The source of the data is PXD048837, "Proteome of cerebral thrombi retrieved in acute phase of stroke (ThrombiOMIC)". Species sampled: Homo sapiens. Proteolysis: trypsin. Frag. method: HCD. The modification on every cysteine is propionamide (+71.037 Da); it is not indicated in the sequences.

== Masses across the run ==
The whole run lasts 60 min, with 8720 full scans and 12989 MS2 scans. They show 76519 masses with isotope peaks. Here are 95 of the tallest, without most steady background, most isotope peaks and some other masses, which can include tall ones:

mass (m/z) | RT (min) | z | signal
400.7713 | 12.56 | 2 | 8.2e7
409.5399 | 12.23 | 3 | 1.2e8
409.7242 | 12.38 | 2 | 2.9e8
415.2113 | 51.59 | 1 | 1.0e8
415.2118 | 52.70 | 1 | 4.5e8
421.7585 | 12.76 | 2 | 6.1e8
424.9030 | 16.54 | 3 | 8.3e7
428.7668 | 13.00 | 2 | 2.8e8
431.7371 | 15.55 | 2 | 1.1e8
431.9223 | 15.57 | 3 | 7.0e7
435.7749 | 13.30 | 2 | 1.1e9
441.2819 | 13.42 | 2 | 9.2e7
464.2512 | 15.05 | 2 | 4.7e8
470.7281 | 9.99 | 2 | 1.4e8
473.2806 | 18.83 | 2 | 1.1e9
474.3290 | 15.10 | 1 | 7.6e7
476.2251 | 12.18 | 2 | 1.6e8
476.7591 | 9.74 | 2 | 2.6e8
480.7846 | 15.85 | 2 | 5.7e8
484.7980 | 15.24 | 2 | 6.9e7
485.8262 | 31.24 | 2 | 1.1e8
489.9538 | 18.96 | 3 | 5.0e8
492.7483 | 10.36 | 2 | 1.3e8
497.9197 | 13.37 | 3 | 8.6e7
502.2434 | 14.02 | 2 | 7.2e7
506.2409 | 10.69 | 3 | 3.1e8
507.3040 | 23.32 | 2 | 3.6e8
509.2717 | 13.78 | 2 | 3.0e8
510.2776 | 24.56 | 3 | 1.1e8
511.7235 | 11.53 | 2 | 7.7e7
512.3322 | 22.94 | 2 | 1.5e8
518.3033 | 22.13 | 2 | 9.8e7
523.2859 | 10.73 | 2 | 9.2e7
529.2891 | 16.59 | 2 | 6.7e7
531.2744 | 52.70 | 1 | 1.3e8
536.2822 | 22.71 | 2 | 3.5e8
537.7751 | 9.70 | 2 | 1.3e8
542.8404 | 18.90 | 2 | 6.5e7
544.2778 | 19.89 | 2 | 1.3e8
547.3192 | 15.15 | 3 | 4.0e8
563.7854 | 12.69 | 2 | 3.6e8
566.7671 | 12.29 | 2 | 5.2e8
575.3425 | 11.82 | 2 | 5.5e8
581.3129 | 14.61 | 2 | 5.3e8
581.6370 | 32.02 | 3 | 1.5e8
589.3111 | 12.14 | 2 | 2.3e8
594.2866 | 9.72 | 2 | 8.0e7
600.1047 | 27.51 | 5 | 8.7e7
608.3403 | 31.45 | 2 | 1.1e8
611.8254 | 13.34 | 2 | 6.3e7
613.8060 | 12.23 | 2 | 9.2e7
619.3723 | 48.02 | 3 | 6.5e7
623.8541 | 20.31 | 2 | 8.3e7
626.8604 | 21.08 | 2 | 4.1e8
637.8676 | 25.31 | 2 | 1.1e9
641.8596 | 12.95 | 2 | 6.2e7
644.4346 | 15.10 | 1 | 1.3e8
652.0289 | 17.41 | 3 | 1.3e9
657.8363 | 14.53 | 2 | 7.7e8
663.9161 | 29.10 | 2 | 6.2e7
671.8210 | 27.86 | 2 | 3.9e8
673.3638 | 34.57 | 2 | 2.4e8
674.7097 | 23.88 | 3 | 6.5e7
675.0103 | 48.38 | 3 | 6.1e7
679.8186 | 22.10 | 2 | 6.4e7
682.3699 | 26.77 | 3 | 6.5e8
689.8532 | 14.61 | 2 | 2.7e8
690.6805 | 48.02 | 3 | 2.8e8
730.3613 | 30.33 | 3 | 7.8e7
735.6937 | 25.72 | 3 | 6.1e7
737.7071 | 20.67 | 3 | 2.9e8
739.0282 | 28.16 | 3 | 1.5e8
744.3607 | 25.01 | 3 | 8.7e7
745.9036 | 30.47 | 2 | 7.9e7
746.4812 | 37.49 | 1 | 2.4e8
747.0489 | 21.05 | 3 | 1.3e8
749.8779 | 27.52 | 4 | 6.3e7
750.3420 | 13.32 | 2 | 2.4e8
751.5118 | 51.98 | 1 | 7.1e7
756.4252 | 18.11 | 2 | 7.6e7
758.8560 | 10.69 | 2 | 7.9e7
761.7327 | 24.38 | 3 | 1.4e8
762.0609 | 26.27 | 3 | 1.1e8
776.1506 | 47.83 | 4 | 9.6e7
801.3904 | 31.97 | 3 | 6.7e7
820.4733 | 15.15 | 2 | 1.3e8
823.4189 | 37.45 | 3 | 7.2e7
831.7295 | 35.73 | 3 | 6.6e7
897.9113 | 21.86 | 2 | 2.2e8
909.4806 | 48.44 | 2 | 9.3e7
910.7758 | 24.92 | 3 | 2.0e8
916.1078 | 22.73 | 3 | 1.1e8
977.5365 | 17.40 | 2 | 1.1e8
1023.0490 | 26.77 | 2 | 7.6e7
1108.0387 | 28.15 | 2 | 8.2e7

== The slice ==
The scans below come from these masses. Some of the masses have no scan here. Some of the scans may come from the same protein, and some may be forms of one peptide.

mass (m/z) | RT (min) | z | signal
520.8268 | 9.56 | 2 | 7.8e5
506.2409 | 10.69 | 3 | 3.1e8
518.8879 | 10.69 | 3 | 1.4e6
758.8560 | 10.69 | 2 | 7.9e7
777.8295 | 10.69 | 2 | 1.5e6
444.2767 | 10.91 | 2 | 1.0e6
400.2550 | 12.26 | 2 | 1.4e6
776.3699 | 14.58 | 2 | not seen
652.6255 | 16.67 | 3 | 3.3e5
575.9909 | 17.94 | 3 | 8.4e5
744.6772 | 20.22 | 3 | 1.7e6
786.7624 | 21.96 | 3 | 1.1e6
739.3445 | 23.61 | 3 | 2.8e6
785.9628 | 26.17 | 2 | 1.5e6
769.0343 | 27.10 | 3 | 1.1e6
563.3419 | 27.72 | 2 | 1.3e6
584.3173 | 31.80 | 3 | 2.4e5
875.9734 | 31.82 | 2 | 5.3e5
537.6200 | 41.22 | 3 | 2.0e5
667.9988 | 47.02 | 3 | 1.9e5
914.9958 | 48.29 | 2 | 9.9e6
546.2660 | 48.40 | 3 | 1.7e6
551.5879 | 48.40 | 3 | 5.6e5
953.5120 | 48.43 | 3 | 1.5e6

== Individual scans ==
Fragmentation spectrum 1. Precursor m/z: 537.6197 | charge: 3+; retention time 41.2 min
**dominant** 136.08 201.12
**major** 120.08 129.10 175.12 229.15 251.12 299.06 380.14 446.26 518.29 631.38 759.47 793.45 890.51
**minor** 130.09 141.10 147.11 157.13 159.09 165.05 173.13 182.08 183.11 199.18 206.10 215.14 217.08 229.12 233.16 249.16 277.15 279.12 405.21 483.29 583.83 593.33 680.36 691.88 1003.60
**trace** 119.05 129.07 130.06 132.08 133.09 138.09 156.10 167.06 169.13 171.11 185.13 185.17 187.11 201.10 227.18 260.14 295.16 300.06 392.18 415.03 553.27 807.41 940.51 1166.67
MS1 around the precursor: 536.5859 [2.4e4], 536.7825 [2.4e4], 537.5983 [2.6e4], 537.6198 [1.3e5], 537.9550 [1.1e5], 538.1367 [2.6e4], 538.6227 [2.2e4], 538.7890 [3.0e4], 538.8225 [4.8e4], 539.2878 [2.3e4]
First choice: DLTDYLMKILTER
Confidence in the match: secure, 99%
Other possibilities: nothing close
Source protein: Actin, cytoplasmic 2 (ACTG1, P63261) (or a close relative)
Annotated peaks: 175.12 = y1 | 405.21 = y3 | 518.29 = y4 | 631.38 = y5 | 759.47 = y6 | 890.51 = y7 | 1003.60 = y8 | 1166.67 = y9 | 583.83 = y9^2+ | 691.88 = y11^2+ | 229.12 = b2 | 201.12 = a2 | 199.18 = int(IL-28) | 215.14 = int(LT) | 217.08 = int(TD) | 227.18 = int(IL) | 249.16 = int(YL-28) | 260.14 = int(MK) | 277.15 = int(YL) | 380.14 = int(TDY) | 392.18 = int(DYL) | 136.08 = immonium Y
Further peaks fit a co-eluting peptide: MFLSFPTTK, 2+, precursor 536.28. Ions: 147.11 = y1 | 279.12 = b2 | 446.26 = y4 | 593.33 = y5 | 680.36 = y6 | 793.45 = y7 | 940.51 = y8

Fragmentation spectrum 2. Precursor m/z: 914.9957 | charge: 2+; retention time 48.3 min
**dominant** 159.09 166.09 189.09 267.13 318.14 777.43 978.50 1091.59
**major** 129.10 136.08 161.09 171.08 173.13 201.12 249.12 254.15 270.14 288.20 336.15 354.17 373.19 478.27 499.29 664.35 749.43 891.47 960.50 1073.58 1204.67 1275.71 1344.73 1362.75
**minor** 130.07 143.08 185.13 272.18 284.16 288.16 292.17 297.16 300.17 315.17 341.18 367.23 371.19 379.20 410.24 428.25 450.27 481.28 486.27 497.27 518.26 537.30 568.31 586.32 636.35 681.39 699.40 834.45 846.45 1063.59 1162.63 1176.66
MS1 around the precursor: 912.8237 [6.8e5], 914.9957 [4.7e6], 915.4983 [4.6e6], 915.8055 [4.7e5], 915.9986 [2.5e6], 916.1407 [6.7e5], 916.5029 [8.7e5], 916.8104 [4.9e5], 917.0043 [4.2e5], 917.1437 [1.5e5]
First choice: KYSVWIGGSILASLSTF
Confidence in the match: secure, 99%
Other possibilities: nothing close
Source protein: Actin, cytoplasmic 2 (ACTG1, P63261) (or a close relative)
Annotated peaks: 166.09 = y1 | 267.13 = y2 | 354.17 = y3 | 292.17 = b2 | 379.20 = b3 | 478.27 = b4 | 664.35 = b5 | 777.43 = b6 | 834.45 = b7 | 891.47 = b8 | 978.50 = b9 | 1091.59 = b10 | 1204.67 = b11 | 1275.71 = b12 | 1362.75 = b13 | 249.12 = y2-18 | 336.15 = y3-18 | 960.50 = b9-18 | 1073.58 = b10-18 | 537.30 = b10-18^2+ | 1344.73 = b13-18 | 450.27 = a4 | 636.35 = a5 | 749.43 = a6 | 161.09 = int(ST-28) | 171.08 = int(ST-18) | 173.13 = int(SI-28) | 185.13 = int(LA) | 189.09 = int(ST) | 201.12 = int(SI) | 272.18 = int(WI-28) | 288.16 = int(SLS) | 300.17 = int(WI) | 315.17 = int(IGGS) | 373.19 = int(SVW) | 486.27 = int(SVWI) | 136.08 = immonium Y | 159.09 = immonium W

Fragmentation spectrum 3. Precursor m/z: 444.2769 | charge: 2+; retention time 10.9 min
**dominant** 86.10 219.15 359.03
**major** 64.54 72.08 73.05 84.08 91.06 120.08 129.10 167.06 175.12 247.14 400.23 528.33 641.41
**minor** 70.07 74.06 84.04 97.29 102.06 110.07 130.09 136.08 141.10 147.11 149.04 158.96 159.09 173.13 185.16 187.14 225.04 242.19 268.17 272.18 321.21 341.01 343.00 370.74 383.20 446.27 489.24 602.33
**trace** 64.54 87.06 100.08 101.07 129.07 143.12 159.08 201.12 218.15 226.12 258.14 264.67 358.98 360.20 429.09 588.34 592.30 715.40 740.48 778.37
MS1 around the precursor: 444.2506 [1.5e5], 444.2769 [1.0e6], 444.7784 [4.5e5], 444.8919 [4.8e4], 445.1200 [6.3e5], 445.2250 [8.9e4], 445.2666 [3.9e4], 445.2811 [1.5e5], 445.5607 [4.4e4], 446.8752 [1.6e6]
First choice: FVLKPQR
Confidence in the match: secure, 98%
Other possibilities: nothing close
Source protein: Glutathione synthetase (GSS, P48637)
Annotated peaks: 175.12 = y1 | 400.23 = y3 | 528.33 = y4 | 264.67 = y4^2+ | 641.41 = y5 | 321.21 = y5^2+ | 740.48 = y6 | 370.74 = y6^2+ | 247.14 = b2 | 383.20 = y3-17 | 219.15 = a2 | 226.12 = int(PQ) | 242.19 = int(LK) | 70.07 = immonium P | 72.08 = immonium V | 84.04 = immonium Q-17 | 84.08 = immonium K-17 | 86.10 = immonium L/I | 101.07 = immonium Q | 120.08 = immonium F

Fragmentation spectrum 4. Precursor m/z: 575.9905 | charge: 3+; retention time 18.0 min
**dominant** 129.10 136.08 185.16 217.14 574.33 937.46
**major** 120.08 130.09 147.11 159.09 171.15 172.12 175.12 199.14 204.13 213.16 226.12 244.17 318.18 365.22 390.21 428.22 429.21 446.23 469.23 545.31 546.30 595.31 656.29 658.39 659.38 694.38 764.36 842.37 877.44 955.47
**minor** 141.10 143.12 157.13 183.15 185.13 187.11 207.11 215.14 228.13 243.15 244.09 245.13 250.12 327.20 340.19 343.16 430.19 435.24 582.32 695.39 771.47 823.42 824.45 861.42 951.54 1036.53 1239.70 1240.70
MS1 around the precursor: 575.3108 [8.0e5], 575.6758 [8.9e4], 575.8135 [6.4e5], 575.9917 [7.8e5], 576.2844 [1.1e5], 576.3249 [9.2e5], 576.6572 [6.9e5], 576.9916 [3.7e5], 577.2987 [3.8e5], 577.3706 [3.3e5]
First choice: MLNKPIEEIIVQNGK
Confidence in the match: secure, 99%
Other possibilities: nothing close
Source protein: Rab GDP dissociation inhibitor beta (GDI2, P50395)
Annotated peaks: 147.11 = y1 | 204.13 = y2 | 318.18 = y3 | 446.23 = y4 | 545.31 = y5 | 658.39 = y6 | 771.47 = y7 | 1239.70 = y11 | 245.13 = b2 | 129.10 = y1-18 | 130.09 = y1-17 | 187.11 = y2-17 | 428.22 = y4-18 | 429.21 = y4-17 | 217.14 = a2 | 340.19 = int(PIE) | 469.23 = int(PIEE) | 695.39 = int(PIEEII) | 1240.70 = y11 M+1

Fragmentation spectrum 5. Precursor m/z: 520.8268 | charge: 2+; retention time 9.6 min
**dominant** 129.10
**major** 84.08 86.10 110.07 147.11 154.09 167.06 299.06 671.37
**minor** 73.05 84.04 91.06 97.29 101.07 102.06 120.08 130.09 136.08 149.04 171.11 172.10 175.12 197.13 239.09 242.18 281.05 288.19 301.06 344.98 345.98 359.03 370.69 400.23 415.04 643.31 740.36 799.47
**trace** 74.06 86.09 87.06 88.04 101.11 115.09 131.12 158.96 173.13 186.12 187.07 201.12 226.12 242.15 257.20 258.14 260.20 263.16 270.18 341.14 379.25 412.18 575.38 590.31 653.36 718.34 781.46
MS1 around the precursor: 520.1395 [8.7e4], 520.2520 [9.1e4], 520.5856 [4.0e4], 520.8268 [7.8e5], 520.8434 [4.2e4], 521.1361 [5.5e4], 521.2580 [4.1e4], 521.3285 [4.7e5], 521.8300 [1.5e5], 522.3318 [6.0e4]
First choice: LKKPDQAIK
Confidence in the match: probable, 95%
Other possibilities: nothing close
Source protein: Acylamino-acid-releasing enzyme (APEH, P13798)
Annotated peaks: 147.11 = y1 | 260.20 = y2 | 671.37 = y6 | 799.47 = y7 | 400.23 = y7^2+ | 242.18 = b2 | 781.46 = b7 | 129.10 = y1-18 | 130.09 = y1-17 | 653.36 = y6-18 | 341.14 = int(PDQ) | 412.18 = int(PDQA) | 84.04 = immonium Q-17 | 84.08 = immonium K-17 | 86.10 = immonium L/I | 88.04 = immonium D | 101.07 = immonium Q | 101.11 = immonium K

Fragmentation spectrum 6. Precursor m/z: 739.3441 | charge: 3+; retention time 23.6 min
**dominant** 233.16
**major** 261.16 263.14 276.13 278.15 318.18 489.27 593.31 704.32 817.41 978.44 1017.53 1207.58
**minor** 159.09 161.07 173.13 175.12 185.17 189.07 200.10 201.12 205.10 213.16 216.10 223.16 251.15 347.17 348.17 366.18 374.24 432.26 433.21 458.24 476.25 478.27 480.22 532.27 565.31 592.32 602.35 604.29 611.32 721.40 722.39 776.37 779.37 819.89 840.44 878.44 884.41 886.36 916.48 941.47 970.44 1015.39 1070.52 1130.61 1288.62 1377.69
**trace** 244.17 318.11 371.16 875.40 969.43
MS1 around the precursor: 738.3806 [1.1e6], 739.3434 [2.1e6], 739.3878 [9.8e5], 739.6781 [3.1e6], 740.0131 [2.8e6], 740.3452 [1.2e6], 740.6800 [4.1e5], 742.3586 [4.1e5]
First choice: FLGMESCGIHETTFNSIMK
Confidence in the match: secure, 99%
Other possibilities: nothing close
Source protein: Actin, cytoplasmic 2 (ACTG1, P63261) (or a close relative)
Annotated peaks: 278.15 = y2 | 478.27 = y4 | 592.32 = y5 | 840.44 = y7 | 941.47 = y8 | 1070.52 = y9 | 1207.58 = y10 | 604.29 = y10^2+ | 1377.69 = y12 | 776.37 = y13^2+ | 819.89 = y14^2+ | 884.41 = y15^2+ | 978.44 = y17^2+ | 261.16 = b2 | 318.18 = b3 | 875.40 = y15-18^2+ | 969.43 = y17-18^2+ | 233.16 = a2 | 161.07 = int(GM-28) | 173.13 = int(SI-28) | 189.07 = int(GM) | 201.12 = int(SI) | 223.16 = int(IH-28) | 251.15 = int(IH) | 318.11 = int(GME)

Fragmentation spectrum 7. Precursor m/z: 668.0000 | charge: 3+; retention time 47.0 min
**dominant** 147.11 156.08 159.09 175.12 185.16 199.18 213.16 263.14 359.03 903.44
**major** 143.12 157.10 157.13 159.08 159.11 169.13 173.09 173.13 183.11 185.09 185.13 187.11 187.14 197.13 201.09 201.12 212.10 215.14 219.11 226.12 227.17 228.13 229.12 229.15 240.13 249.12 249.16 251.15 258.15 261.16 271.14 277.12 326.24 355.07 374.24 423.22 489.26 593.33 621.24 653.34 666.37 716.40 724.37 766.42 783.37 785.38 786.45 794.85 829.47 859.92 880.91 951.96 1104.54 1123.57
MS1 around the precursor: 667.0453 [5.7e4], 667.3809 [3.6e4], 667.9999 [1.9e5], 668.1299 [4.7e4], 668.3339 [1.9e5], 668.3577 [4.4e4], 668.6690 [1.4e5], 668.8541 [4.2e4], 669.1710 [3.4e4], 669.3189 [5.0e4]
First choice: unidentified

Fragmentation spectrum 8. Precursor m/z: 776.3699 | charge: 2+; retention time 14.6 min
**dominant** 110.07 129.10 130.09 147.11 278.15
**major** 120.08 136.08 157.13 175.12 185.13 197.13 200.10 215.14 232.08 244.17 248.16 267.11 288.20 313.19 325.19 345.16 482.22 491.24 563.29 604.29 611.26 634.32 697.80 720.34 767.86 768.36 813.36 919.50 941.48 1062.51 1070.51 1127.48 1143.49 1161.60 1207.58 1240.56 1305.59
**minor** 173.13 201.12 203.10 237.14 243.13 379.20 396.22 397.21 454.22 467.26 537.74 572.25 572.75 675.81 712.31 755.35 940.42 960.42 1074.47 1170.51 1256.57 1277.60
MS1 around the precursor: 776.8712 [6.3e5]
Compared with scan 6, the neutral mass is about 664.29 Da lighter. Shared peaks include scan 6's y2, y8, y9, y10 and y10^2+.
First choice: CGIHETTFNSIMK
Confidence in the match: secure, 99%
Other possibilities: nothing close
Source protein: Actin, cytoplasmic 2 (ACTG1, P63261) (or a close relative)
Annotated peaks: 147.11 = y1 | 278.15 = y2 | 941.48 = y8 | 1070.51 = y9 | 1207.58 = y10 | 604.29 = y10^2+ | 232.08 = b2 | 345.16 = b3 | 482.22 = b4 | 611.26 = b5 | 712.31 = b6 | 813.36 = b7 | 960.42 = b8 | 1074.47 = b9 | 537.74 = b9^2+ | 129.10 = y1-18 | 130.09 = y1-17 | 1143.49 = b10-18 | 572.25 = b10-18^2+ | 1256.57 = b11-18 | 454.22 = a4 | 173.13 = int(SI-28) | 201.12 = int(SI) | 203.10 = int(TT) | 267.11 = int(HE) | 110.07 = immonium H | 120.08 = immonium F | 572.75 = b10-18^2+ M+1

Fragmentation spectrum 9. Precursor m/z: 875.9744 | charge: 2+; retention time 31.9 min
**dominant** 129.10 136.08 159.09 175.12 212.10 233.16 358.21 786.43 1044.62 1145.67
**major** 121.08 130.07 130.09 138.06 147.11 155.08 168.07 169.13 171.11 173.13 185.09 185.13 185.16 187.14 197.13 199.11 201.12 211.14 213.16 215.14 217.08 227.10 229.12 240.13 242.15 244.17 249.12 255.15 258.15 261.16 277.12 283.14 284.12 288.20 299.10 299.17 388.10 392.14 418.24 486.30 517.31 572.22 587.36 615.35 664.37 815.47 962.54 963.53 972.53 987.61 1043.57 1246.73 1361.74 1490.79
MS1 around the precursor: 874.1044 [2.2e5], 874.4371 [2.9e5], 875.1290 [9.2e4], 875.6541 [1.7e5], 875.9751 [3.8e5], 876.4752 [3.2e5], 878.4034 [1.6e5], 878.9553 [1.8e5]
First choice: IFEDTTGLPLFVGSVR
Confidence in the match: secure, 99%
Other possibilities: nothing close
Source protein: Alpha-2-antiplasmin (SERPINF2, P08697)
Annotated peaks: 175.12 = y1 | 418.24 = y4 | 517.31 = y5 | 664.37 = y6 | 987.61 = y9 | 1044.62 = y10 | 1145.67 = y11 | 1246.73 = y12 | 1361.74 = y13 | 1490.79 = y14 | 261.16 = b2 | 615.35 = y12-17^2+ | 233.16 = a2 | 392.14 = int(FED)

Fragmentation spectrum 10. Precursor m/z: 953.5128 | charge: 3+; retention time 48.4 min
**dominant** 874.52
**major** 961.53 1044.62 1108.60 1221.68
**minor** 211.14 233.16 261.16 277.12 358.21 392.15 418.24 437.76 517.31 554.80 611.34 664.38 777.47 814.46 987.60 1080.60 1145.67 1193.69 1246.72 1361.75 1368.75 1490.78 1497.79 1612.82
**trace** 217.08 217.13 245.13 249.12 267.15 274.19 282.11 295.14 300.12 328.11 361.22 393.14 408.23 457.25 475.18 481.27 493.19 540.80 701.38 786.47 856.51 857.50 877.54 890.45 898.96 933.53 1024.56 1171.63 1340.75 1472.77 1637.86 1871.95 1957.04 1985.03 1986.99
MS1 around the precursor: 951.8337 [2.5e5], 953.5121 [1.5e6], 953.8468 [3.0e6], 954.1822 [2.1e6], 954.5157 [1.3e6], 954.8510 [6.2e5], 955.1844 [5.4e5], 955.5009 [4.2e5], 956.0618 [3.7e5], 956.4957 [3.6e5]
Compared with scan 9, the neutral mass is about 1107.58 Da heavier. Recurring here: that scan's y5, y6, y9, y10, y11, y12, y13 and y14. Moved by the same mass: scan 9's b2 to 1368.75 (b11 here).
First choice: SVNRPFLFFIFEDTTGLPLFVGSVR
Confidence in the match: secure, 99%
Other possibilities: nothing close
Source protein: Alpha-2-antiplasmin (SERPINF2, P08697)
Annotated peaks: 274.19 = y2 | 361.22 = y3 | 418.24 = y4 | 517.31 = y5 | 664.38 = y6 | 777.47 = y7 | 874.52 = y8 | 437.76 = y8^2+ | 987.60 = y9 | 1044.62 = y10 | 1145.67 = y11 | 1246.72 = y12 | 1361.75 = y13 | 1490.78 = y14 | 1637.86 = y15 | 457.25 = b4 | 701.38 = b6 | 814.46 = b7 | 961.53 = b8 | 481.27 = b8^2+ | 1108.60 = b9 | 554.80 = b9^2+ | 1221.68 = b10 | 611.34 = b10^2+ | 1368.75 = b11 | 1497.79 = b12 | 1612.82 = b13 | 1871.95 = b16 | 1985.03 = b17 | 856.51 = y8-18 | 857.50 = y8-17 | 1472.77 = y14-18 | 898.96 = b15-18^2+ | 786.47 = a7 | 933.53 = a8 | 1080.60 = a9 | 1193.69 = a10 | 1340.75 = a11 | 211.14 = int(LP) | 217.08 = int(DT) | 217.13 = int(PF-28) | 233.16 = int(FL-28) | 245.13 = int(PF) | 249.12 = int(FE-28) | 261.16 = int(FL) | 267.15 = int(FF-28) | 277.12 = int(FE) | 295.14 = int(FF) | 358.21 = int(PFL) | 392.15 = int(FED) | 408.23 = int(FLF) | 493.19 = int(FEDT)

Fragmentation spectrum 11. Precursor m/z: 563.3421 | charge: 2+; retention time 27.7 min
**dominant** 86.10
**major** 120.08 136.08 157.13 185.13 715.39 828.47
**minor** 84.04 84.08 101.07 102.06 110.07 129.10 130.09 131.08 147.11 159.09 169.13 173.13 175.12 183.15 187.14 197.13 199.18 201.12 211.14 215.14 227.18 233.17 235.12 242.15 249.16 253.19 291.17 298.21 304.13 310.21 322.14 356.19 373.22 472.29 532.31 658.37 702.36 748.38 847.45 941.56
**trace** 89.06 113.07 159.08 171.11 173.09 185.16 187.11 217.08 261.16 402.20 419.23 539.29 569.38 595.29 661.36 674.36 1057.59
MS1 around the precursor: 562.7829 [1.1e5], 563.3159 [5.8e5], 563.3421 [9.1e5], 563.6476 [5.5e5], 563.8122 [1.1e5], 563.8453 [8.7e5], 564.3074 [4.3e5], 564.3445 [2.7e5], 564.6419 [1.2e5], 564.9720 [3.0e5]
First choice: ALLLGWVPTR
Confidence in the match: secure, 99%
Other possibilities: nothing close
Source protein: Proteinase-activated receptor 4 (F2RL3, Q96RI0)
Annotated peaks: 175.12 = y1 | 373.22 = y3 | 472.29 = y4 | 658.37 = y5 | 715.39 = y6 | 828.47 = y7 | 941.56 = y8 | 185.13 = b2 | 298.21 = b3 | 356.19 = y3-17 | 157.13 = a2 | 169.13 = int(VP-28) | 171.11 = int(LG) | 197.13 = int(VP) | 199.18 = int(LL-28) | 227.18 = int(LL) | 86.10 = immonium L/I | 159.09 = immonium W
Further peaks fit a co-eluting peptide: GTYIPVPIVSELQSGK, 3+, precursor 563.31. Ions: 147.11 = y1 | 159.08 = b2 | 291.17 = y3 | 322.14 = b3 | 532.31 = y5 | 661.36 = y6 | 748.38 = y7 | 847.45 = y8 | 1057.59 = y10

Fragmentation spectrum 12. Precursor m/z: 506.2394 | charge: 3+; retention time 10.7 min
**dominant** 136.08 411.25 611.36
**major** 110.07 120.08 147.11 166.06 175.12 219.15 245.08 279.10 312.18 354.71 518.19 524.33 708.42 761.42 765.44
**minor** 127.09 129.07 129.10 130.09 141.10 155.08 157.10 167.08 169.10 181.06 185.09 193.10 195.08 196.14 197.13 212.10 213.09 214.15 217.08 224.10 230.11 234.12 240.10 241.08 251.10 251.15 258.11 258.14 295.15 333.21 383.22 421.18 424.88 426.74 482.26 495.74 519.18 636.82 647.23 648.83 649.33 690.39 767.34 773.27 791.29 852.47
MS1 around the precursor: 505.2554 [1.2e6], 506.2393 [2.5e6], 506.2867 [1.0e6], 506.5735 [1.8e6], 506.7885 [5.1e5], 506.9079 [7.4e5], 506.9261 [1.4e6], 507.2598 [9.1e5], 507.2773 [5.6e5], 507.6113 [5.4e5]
First choice: QEYDESGPSIVHR
Confidence in the match: secure, 99%
Other possibilities: nothing close
Source protein: Actin, cytoplasmic 2 (ACTG1, P63261) (or a close relative)
Annotated peaks: 175.12 = y1 | 312.18 = y2 | 411.25 = y3 | 524.33 = y4 | 611.36 = y5 | 708.42 = y6 | 354.71 = y6^2+ | 765.44 = y7 | 383.22 = y7^2+ | 852.47 = y8 | 426.74 = y8^2+ | 258.11 = b2 | 295.15 = y2-17 | 482.26 = y9-18^2+ | 240.10 = b2-18 | 241.08 = b2-17 | 518.19 = b4-18 | 647.23 = b5-18 | 791.29 = b7-18 | 230.11 = a2 | 127.09 = int(GP-28) | 155.08 = int(GP) | 157.10 = int(PS-28) | 167.08 = int(PS-18) | 185.09 = int(PS) | 217.08 = int(ES) | 245.08 = int(DE) | 251.10 = int(YD-28) | 279.10 = int(YD) | 110.07 = immonium H | 136.08 = immonium Y

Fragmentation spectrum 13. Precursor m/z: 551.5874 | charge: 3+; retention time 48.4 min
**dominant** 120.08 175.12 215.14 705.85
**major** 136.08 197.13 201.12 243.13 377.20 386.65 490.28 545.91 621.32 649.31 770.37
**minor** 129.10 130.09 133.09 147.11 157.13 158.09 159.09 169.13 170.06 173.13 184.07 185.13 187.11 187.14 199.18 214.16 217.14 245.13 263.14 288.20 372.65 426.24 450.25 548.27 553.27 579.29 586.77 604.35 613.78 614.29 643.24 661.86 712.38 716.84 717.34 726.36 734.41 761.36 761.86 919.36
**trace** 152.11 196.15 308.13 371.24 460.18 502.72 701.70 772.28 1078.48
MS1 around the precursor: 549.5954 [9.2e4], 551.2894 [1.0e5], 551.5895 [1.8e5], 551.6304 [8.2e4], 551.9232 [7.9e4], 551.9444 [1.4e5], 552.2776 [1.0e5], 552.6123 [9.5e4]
First choice: QLSFEEFIMLMAR with a calcium ion in place of two protons (+37.947 Da); the site is not settled
Confidence in the match: probable, 90%
Other possibilities: nothing close
Source protein: Protein S100-A9 (S100A9, P06702)
Annotated peaks: 175.12 = y1 | 377.20 = y3 | 490.28 = y4 | 621.32 = y5 | 734.41 = y6 | 772.28 = b6 | 919.36 = b7 | 158.09 = y1-17 | 214.16 = a2 | 545.91 = precursor-17^3+ | 120.08 = immonium F

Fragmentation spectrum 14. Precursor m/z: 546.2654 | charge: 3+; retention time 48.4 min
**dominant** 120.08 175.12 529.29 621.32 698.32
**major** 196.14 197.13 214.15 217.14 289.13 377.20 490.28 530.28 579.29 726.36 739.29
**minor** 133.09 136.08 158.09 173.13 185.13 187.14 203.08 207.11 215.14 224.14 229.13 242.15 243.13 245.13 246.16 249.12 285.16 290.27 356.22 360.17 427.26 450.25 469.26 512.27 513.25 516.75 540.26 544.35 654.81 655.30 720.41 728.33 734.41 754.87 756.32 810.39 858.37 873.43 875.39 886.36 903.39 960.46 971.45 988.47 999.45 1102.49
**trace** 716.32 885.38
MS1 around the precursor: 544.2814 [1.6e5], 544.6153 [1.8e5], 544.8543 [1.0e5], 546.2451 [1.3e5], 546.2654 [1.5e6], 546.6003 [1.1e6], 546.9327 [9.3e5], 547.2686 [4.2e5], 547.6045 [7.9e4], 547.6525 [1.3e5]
Compared with scan 13, this peptide measures about 15.97 Da lighter. Recurring here: scan 13's y1, y3, y4, y5 and y6. Shifted by that mass: scan 13's b6 to 756.32, b7 to 903.39.
First choice: QLSFEEFIMLMAR with a sodium ion in place of a proton (+21.982 Da) (unlocalised)
Confidence in the match: probable, 90%
Other possibilities: nothing close
Source protein: Protein S100-A9 (S100A9, P06702)
Annotated peaks: 175.12 = y1 | 246.16 = y2 | 377.20 = y3 | 490.28 = y4 | 621.32 = y5 | 734.41 = y6 | 516.75 = y8^2+ | 654.81 = y10^2+ | 698.32 = y11^2+ | 754.87 = y12^2+ | 242.15 = b2 | 756.32 = b6 | 903.39 = b7 | 158.09 = y1-17 | 229.13 = y2-17 | 360.17 = y3-17 | 224.14 = b2-18 | 739.29 = b6-17 | 885.38 = b7-18 | 886.36 = b7-17 | 999.45 = b8-17 | 214.15 = a2 | 875.39 = a7 | 540.26 = precursor-18^3+ | 203.08 = int(MA) | 217.14 = int(IM-28) | 245.13 = int(IM) | 120.08 = immonium F | 655.30 = y10^2+ M+1

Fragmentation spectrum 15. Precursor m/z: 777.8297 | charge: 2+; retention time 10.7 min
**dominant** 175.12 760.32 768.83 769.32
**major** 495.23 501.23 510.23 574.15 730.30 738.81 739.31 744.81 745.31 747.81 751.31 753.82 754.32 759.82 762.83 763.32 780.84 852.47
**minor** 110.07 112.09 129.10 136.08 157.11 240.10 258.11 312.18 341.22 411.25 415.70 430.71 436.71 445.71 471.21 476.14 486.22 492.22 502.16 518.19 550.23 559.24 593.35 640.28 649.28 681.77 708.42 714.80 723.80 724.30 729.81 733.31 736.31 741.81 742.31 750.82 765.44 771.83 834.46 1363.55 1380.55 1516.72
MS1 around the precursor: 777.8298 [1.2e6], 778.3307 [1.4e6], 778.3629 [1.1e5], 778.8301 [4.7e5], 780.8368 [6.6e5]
Compared with scan 12, the neutral mass is about 37.95 Da heavier. The peaks in common include that scan's b2, y1, y2, y3, y6, y7 and y8.
First choice: QEYDESGPSIVHR with a calcium ion in place of two protons (+37.947 Da); the site is not settled
Confidence in the match: probable, 90%
Other possibilities: nothing close
Source protein: Actin, cytoplasmic 2 (ACTG1, P63261) (or a close relative)
Annotated peaks: 175.12 = y1 | 312.18 = y2 | 411.25 = y3 | 708.42 = y6 | 765.44 = y7 | 852.47 = y8 | 649.28 = y11^2+ | 258.11 = b2 | 574.15 = b4 | 1380.55 = b12 | 157.11 = y1-18 | 593.35 = y5-18 | 834.46 = y8-18 | 559.24 = y10-17^2+ | 640.28 = y11-18^2+ | 240.10 = b2-18 | 681.77 = b12-18^2+ | 768.83 = precursor-18^2+ | 769.32 = precursor-17^2+ | 110.07 = immonium H | 112.09 = immonium R-17 | 136.08 = immonium Y

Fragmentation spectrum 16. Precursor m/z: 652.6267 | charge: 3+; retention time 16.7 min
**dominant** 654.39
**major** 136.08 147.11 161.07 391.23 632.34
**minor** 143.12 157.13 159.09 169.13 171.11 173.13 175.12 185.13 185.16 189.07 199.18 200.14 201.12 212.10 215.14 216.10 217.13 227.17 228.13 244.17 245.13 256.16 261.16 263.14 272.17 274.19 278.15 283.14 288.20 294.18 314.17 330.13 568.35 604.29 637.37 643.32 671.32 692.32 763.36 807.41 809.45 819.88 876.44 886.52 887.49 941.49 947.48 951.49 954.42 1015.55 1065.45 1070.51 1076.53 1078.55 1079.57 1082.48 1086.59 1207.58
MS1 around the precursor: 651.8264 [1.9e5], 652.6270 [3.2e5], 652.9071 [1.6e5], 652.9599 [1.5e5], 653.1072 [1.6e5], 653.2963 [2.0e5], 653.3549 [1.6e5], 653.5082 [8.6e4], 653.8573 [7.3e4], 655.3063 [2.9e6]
Relative to scan 6, this peptide measures about 260.15 Da lighter. Recurring here: scan 6's y2, y9, y10, y10^2+ and y14^2+.
First choice: GMESCGIHETTFNSIMK
Confidence in the match: secure, 99%
Other possibilities: nothing close
Source protein: Actin, cytoplasmic 2 (ACTG1, P63261) (or a close relative)
Annotated peaks: 147.11 = y1 | 278.15 = y2 | 391.23 = y3 | 1070.51 = y9 | 1207.58 = y10 | 604.29 = y10^2+ | 819.88 = y14^2+ | 189.07 = b2 | 161.07 = a2

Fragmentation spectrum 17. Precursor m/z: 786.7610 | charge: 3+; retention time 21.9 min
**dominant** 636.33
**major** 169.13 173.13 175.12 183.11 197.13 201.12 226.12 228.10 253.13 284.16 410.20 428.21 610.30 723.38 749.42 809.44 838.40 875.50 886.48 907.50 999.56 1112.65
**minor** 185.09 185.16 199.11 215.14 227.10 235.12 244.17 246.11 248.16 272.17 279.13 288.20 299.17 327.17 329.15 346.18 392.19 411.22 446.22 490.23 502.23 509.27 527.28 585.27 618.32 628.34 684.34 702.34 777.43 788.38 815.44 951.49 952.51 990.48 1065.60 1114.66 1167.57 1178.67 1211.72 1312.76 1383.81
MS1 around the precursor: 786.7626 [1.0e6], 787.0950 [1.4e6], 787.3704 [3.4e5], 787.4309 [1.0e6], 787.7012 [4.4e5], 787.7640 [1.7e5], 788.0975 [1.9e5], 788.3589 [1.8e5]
First choice: VTTGSVPVSM[+15.9949]ATVIIHIPQYTK
Confidence in the match: secure, 99%
Other possibilities: nothing close
Source protein: Integrin alpha-2 (ITGA2, P17301)
Annotated peaks: 248.16 = y2 | 411.22 = y3 | 636.33 = y5 | 749.42 = y6 | 886.48 = y7 | 999.56 = y8 | 1112.65 = y9 | 1211.72 = y10 | 1312.76 = y11 | 1383.81 = y12 | 809.44 = y14^2+ | 907.50 = y16^2+ | 201.12 = b2 | 446.22 = b5 | 618.32 = y5-18 | 875.50 = y16-64^2+ | 183.11 = b2-18 | 284.16 = b3-18 | 428.21 = b5-18 | 527.28 = b6-18 | 173.13 = a2 | 169.13 = int(VP-28) | 197.13 = int(VP) | 226.12 = int(PQ) | 228.10 = int(TGS-18) | 246.11 = int(TGS) | 490.23 = int(PQYT) | 502.23 = int(PVSM[+15.9949]A)
Further peaks fit a co-eluting peptide: KPGM[+15.9949]FFNPEESELDLTYGNR, 3+, precursor 787.37. Ions: 175.12 = y1 | 346.18 = y3 | 610.30 = y5 | 723.38 = y6 | 951.49 = y8 | 1167.57 = y10

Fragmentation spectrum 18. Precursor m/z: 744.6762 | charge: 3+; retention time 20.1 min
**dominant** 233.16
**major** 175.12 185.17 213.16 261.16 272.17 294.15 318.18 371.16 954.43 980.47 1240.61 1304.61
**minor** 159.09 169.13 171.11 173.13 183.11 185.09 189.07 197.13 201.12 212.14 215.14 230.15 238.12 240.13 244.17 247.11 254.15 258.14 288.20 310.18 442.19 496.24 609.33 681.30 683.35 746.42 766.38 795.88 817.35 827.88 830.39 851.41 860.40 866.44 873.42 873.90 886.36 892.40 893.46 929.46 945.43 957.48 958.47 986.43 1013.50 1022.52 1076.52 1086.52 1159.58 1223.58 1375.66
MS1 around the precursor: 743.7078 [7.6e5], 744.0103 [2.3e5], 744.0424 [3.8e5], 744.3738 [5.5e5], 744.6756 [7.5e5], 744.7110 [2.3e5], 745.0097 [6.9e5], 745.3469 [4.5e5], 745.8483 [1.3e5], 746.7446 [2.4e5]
Against scan 6, the neutral mass is about 16.00 Da heavier. The peaks in common include that scan's b2 and b3. Moved by the same mass, divided by the ion's charge: that scan's y2 to 294.15, y8 to 957.48, y9 to 1086.52, y10 to 1223.58, y14^2+ to 827.88.
First choice: FLGMESCGIHETTFNSIM[+15.9949]K
Confidence in the match: probable, 90%
Other possibilities: nothing close
Source protein: Actin, cytoplasmic 2 (ACTG1, P63261) (or a close relative)
Annotated peaks: 294.15 = y2 | 957.48 = y8 | 1086.52 = y9 | 1223.58 = y10 | 827.88 = y14^2+ | 892.40 = y15^2+ | 986.43 = y17^2+ | 261.16 = b2 | 318.18 = b3 | 230.15 = y2-64 | 1022.52 = y9-64 | 1159.58 = y10-64 | 1375.66 = y12-18 | 795.88 = y14-64^2+ | 860.40 = y15-64^2+ | 954.43 = y17-64^2+ | 233.16 = a2 | 958.47 = y8 M+1

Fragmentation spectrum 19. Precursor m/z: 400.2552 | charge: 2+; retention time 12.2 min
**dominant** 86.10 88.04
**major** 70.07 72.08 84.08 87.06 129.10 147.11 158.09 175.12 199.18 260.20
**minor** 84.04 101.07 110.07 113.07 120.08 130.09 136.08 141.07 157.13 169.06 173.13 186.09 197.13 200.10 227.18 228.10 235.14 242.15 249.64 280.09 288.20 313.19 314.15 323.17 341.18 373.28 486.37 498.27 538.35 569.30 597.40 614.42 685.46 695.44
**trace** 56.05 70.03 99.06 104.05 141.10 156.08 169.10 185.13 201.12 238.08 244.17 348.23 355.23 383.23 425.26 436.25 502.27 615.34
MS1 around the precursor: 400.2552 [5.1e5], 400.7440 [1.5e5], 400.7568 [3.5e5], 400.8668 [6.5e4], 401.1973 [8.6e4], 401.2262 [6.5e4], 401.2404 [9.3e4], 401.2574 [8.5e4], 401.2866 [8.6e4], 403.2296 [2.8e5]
First choice: NAQIILK
Confidence in the match: secure, 99%
Other possibilities: nothing close
Source protein: Integrin alpha-2 (ITGA2, P17301)
Annotated peaks: 147.11 = y1 | 260.20 = y2 | 373.28 = y3 | 486.37 = y4 | 614.42 = y5 | 685.46 = y6 | 186.09 = b2 | 314.15 = b3 | 129.10 = y1-18 | 130.09 = y1-17 | 597.40 = y5-17 | 169.06 = b2-17 | 87.06 = a1 | 158.09 = a2 | 313.19 = int(AQI) | 355.23 = int(QII) | 84.04 = immonium Q-17 | 84.08 = immonium K-17 | 86.10 = immonium L/I | 101.07 = immonium Q

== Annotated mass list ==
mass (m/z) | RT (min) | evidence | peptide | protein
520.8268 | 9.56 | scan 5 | LKKPDQAIK | APEH
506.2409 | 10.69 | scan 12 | QEYDESGPSIVHR | ACTG1 (or a close relative)
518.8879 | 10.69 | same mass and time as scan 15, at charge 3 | QEYDESGPSIVHR + a calcium ion in place of two protons (+37.947 Da) (site open) | ACTG1 (or a close relative)
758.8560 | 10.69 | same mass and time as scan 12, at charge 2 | QEYDESGPSIVHR | ACTG1 (or a close relative)
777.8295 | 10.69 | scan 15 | QEYDESGPSIVHR with a calcium ion in place of two protons (+37.947 Da); the site is not settled | ACTG1 (or a close relative)
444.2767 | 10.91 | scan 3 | FVLKPQR | GSS
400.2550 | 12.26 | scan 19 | NAQIILK | ITGA2
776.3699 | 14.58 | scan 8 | CGIHETTFNSIMK | ACTG1 (or a close relative)
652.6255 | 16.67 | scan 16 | GMESCGIHETTFNSIMK | ACTG1 (or a close relative)
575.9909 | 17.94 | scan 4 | MLNKPIEEIIVQNGK | GDI2
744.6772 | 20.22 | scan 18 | FLGMESCGIHETTFNSIM[+15.9949]K | ACTG1 (or a close relative)
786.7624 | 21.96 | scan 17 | VTTGSVPVSM[+15.9949]ATVIIHIPQYTK | ITGA2
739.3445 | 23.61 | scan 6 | FLGMESCGIHETTFNSIMK | ACTG1 (or a close relative)
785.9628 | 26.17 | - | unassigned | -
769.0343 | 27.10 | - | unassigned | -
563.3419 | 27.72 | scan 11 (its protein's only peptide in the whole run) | ALLLGWVPTR | F2RL3 (rests on one peptide)
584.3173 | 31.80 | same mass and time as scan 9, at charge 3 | IFEDTTGLPLFVGSVR | SERPINF2
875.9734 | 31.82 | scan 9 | IFEDTTGLPLFVGSVR | SERPINF2
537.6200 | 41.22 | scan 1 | DLTDYLMKILTER | ACTG1 (or a close relative)
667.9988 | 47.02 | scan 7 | unassigned | -
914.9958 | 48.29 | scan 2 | KYSVWIGGSILASLSTF | ACTG1 (or a close relative)
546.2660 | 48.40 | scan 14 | QLSFEEFIMLMAR plus a sodium ion in place of a proton (+21.982 Da), site not determined | S100A9
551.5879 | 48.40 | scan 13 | QLSFEEFIMLMAR with a calcium ion in place of two protons (+37.947 Da); the site is not settled | S100A9
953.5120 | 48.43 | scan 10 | SVNRPFLFFIFEDTTGLPLFVGSVR | SERPINF2

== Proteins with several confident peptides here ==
- Scans 1, 2, 6, 8, 12, 15, 16 and 18: 6 peptides of Actin, cytoplasmic 2 (ACTG1, P63261). These scans cover residues 184-196, 266-284, 336-352 and 360-372 of its 375 residues. Each could also come from a close relative.
- Scans 9 and 10: 2 peptides of Alpha-2-antiplasmin (SERPINF2, P08697). These scans cover residues 410-434 of its 491 residues.
- Scans 17 and 19: 2 peptides of Integrin alpha-2 (ITGA2, P17301). These scans cover residues 672-678 and 977-998 of its 1181 residues.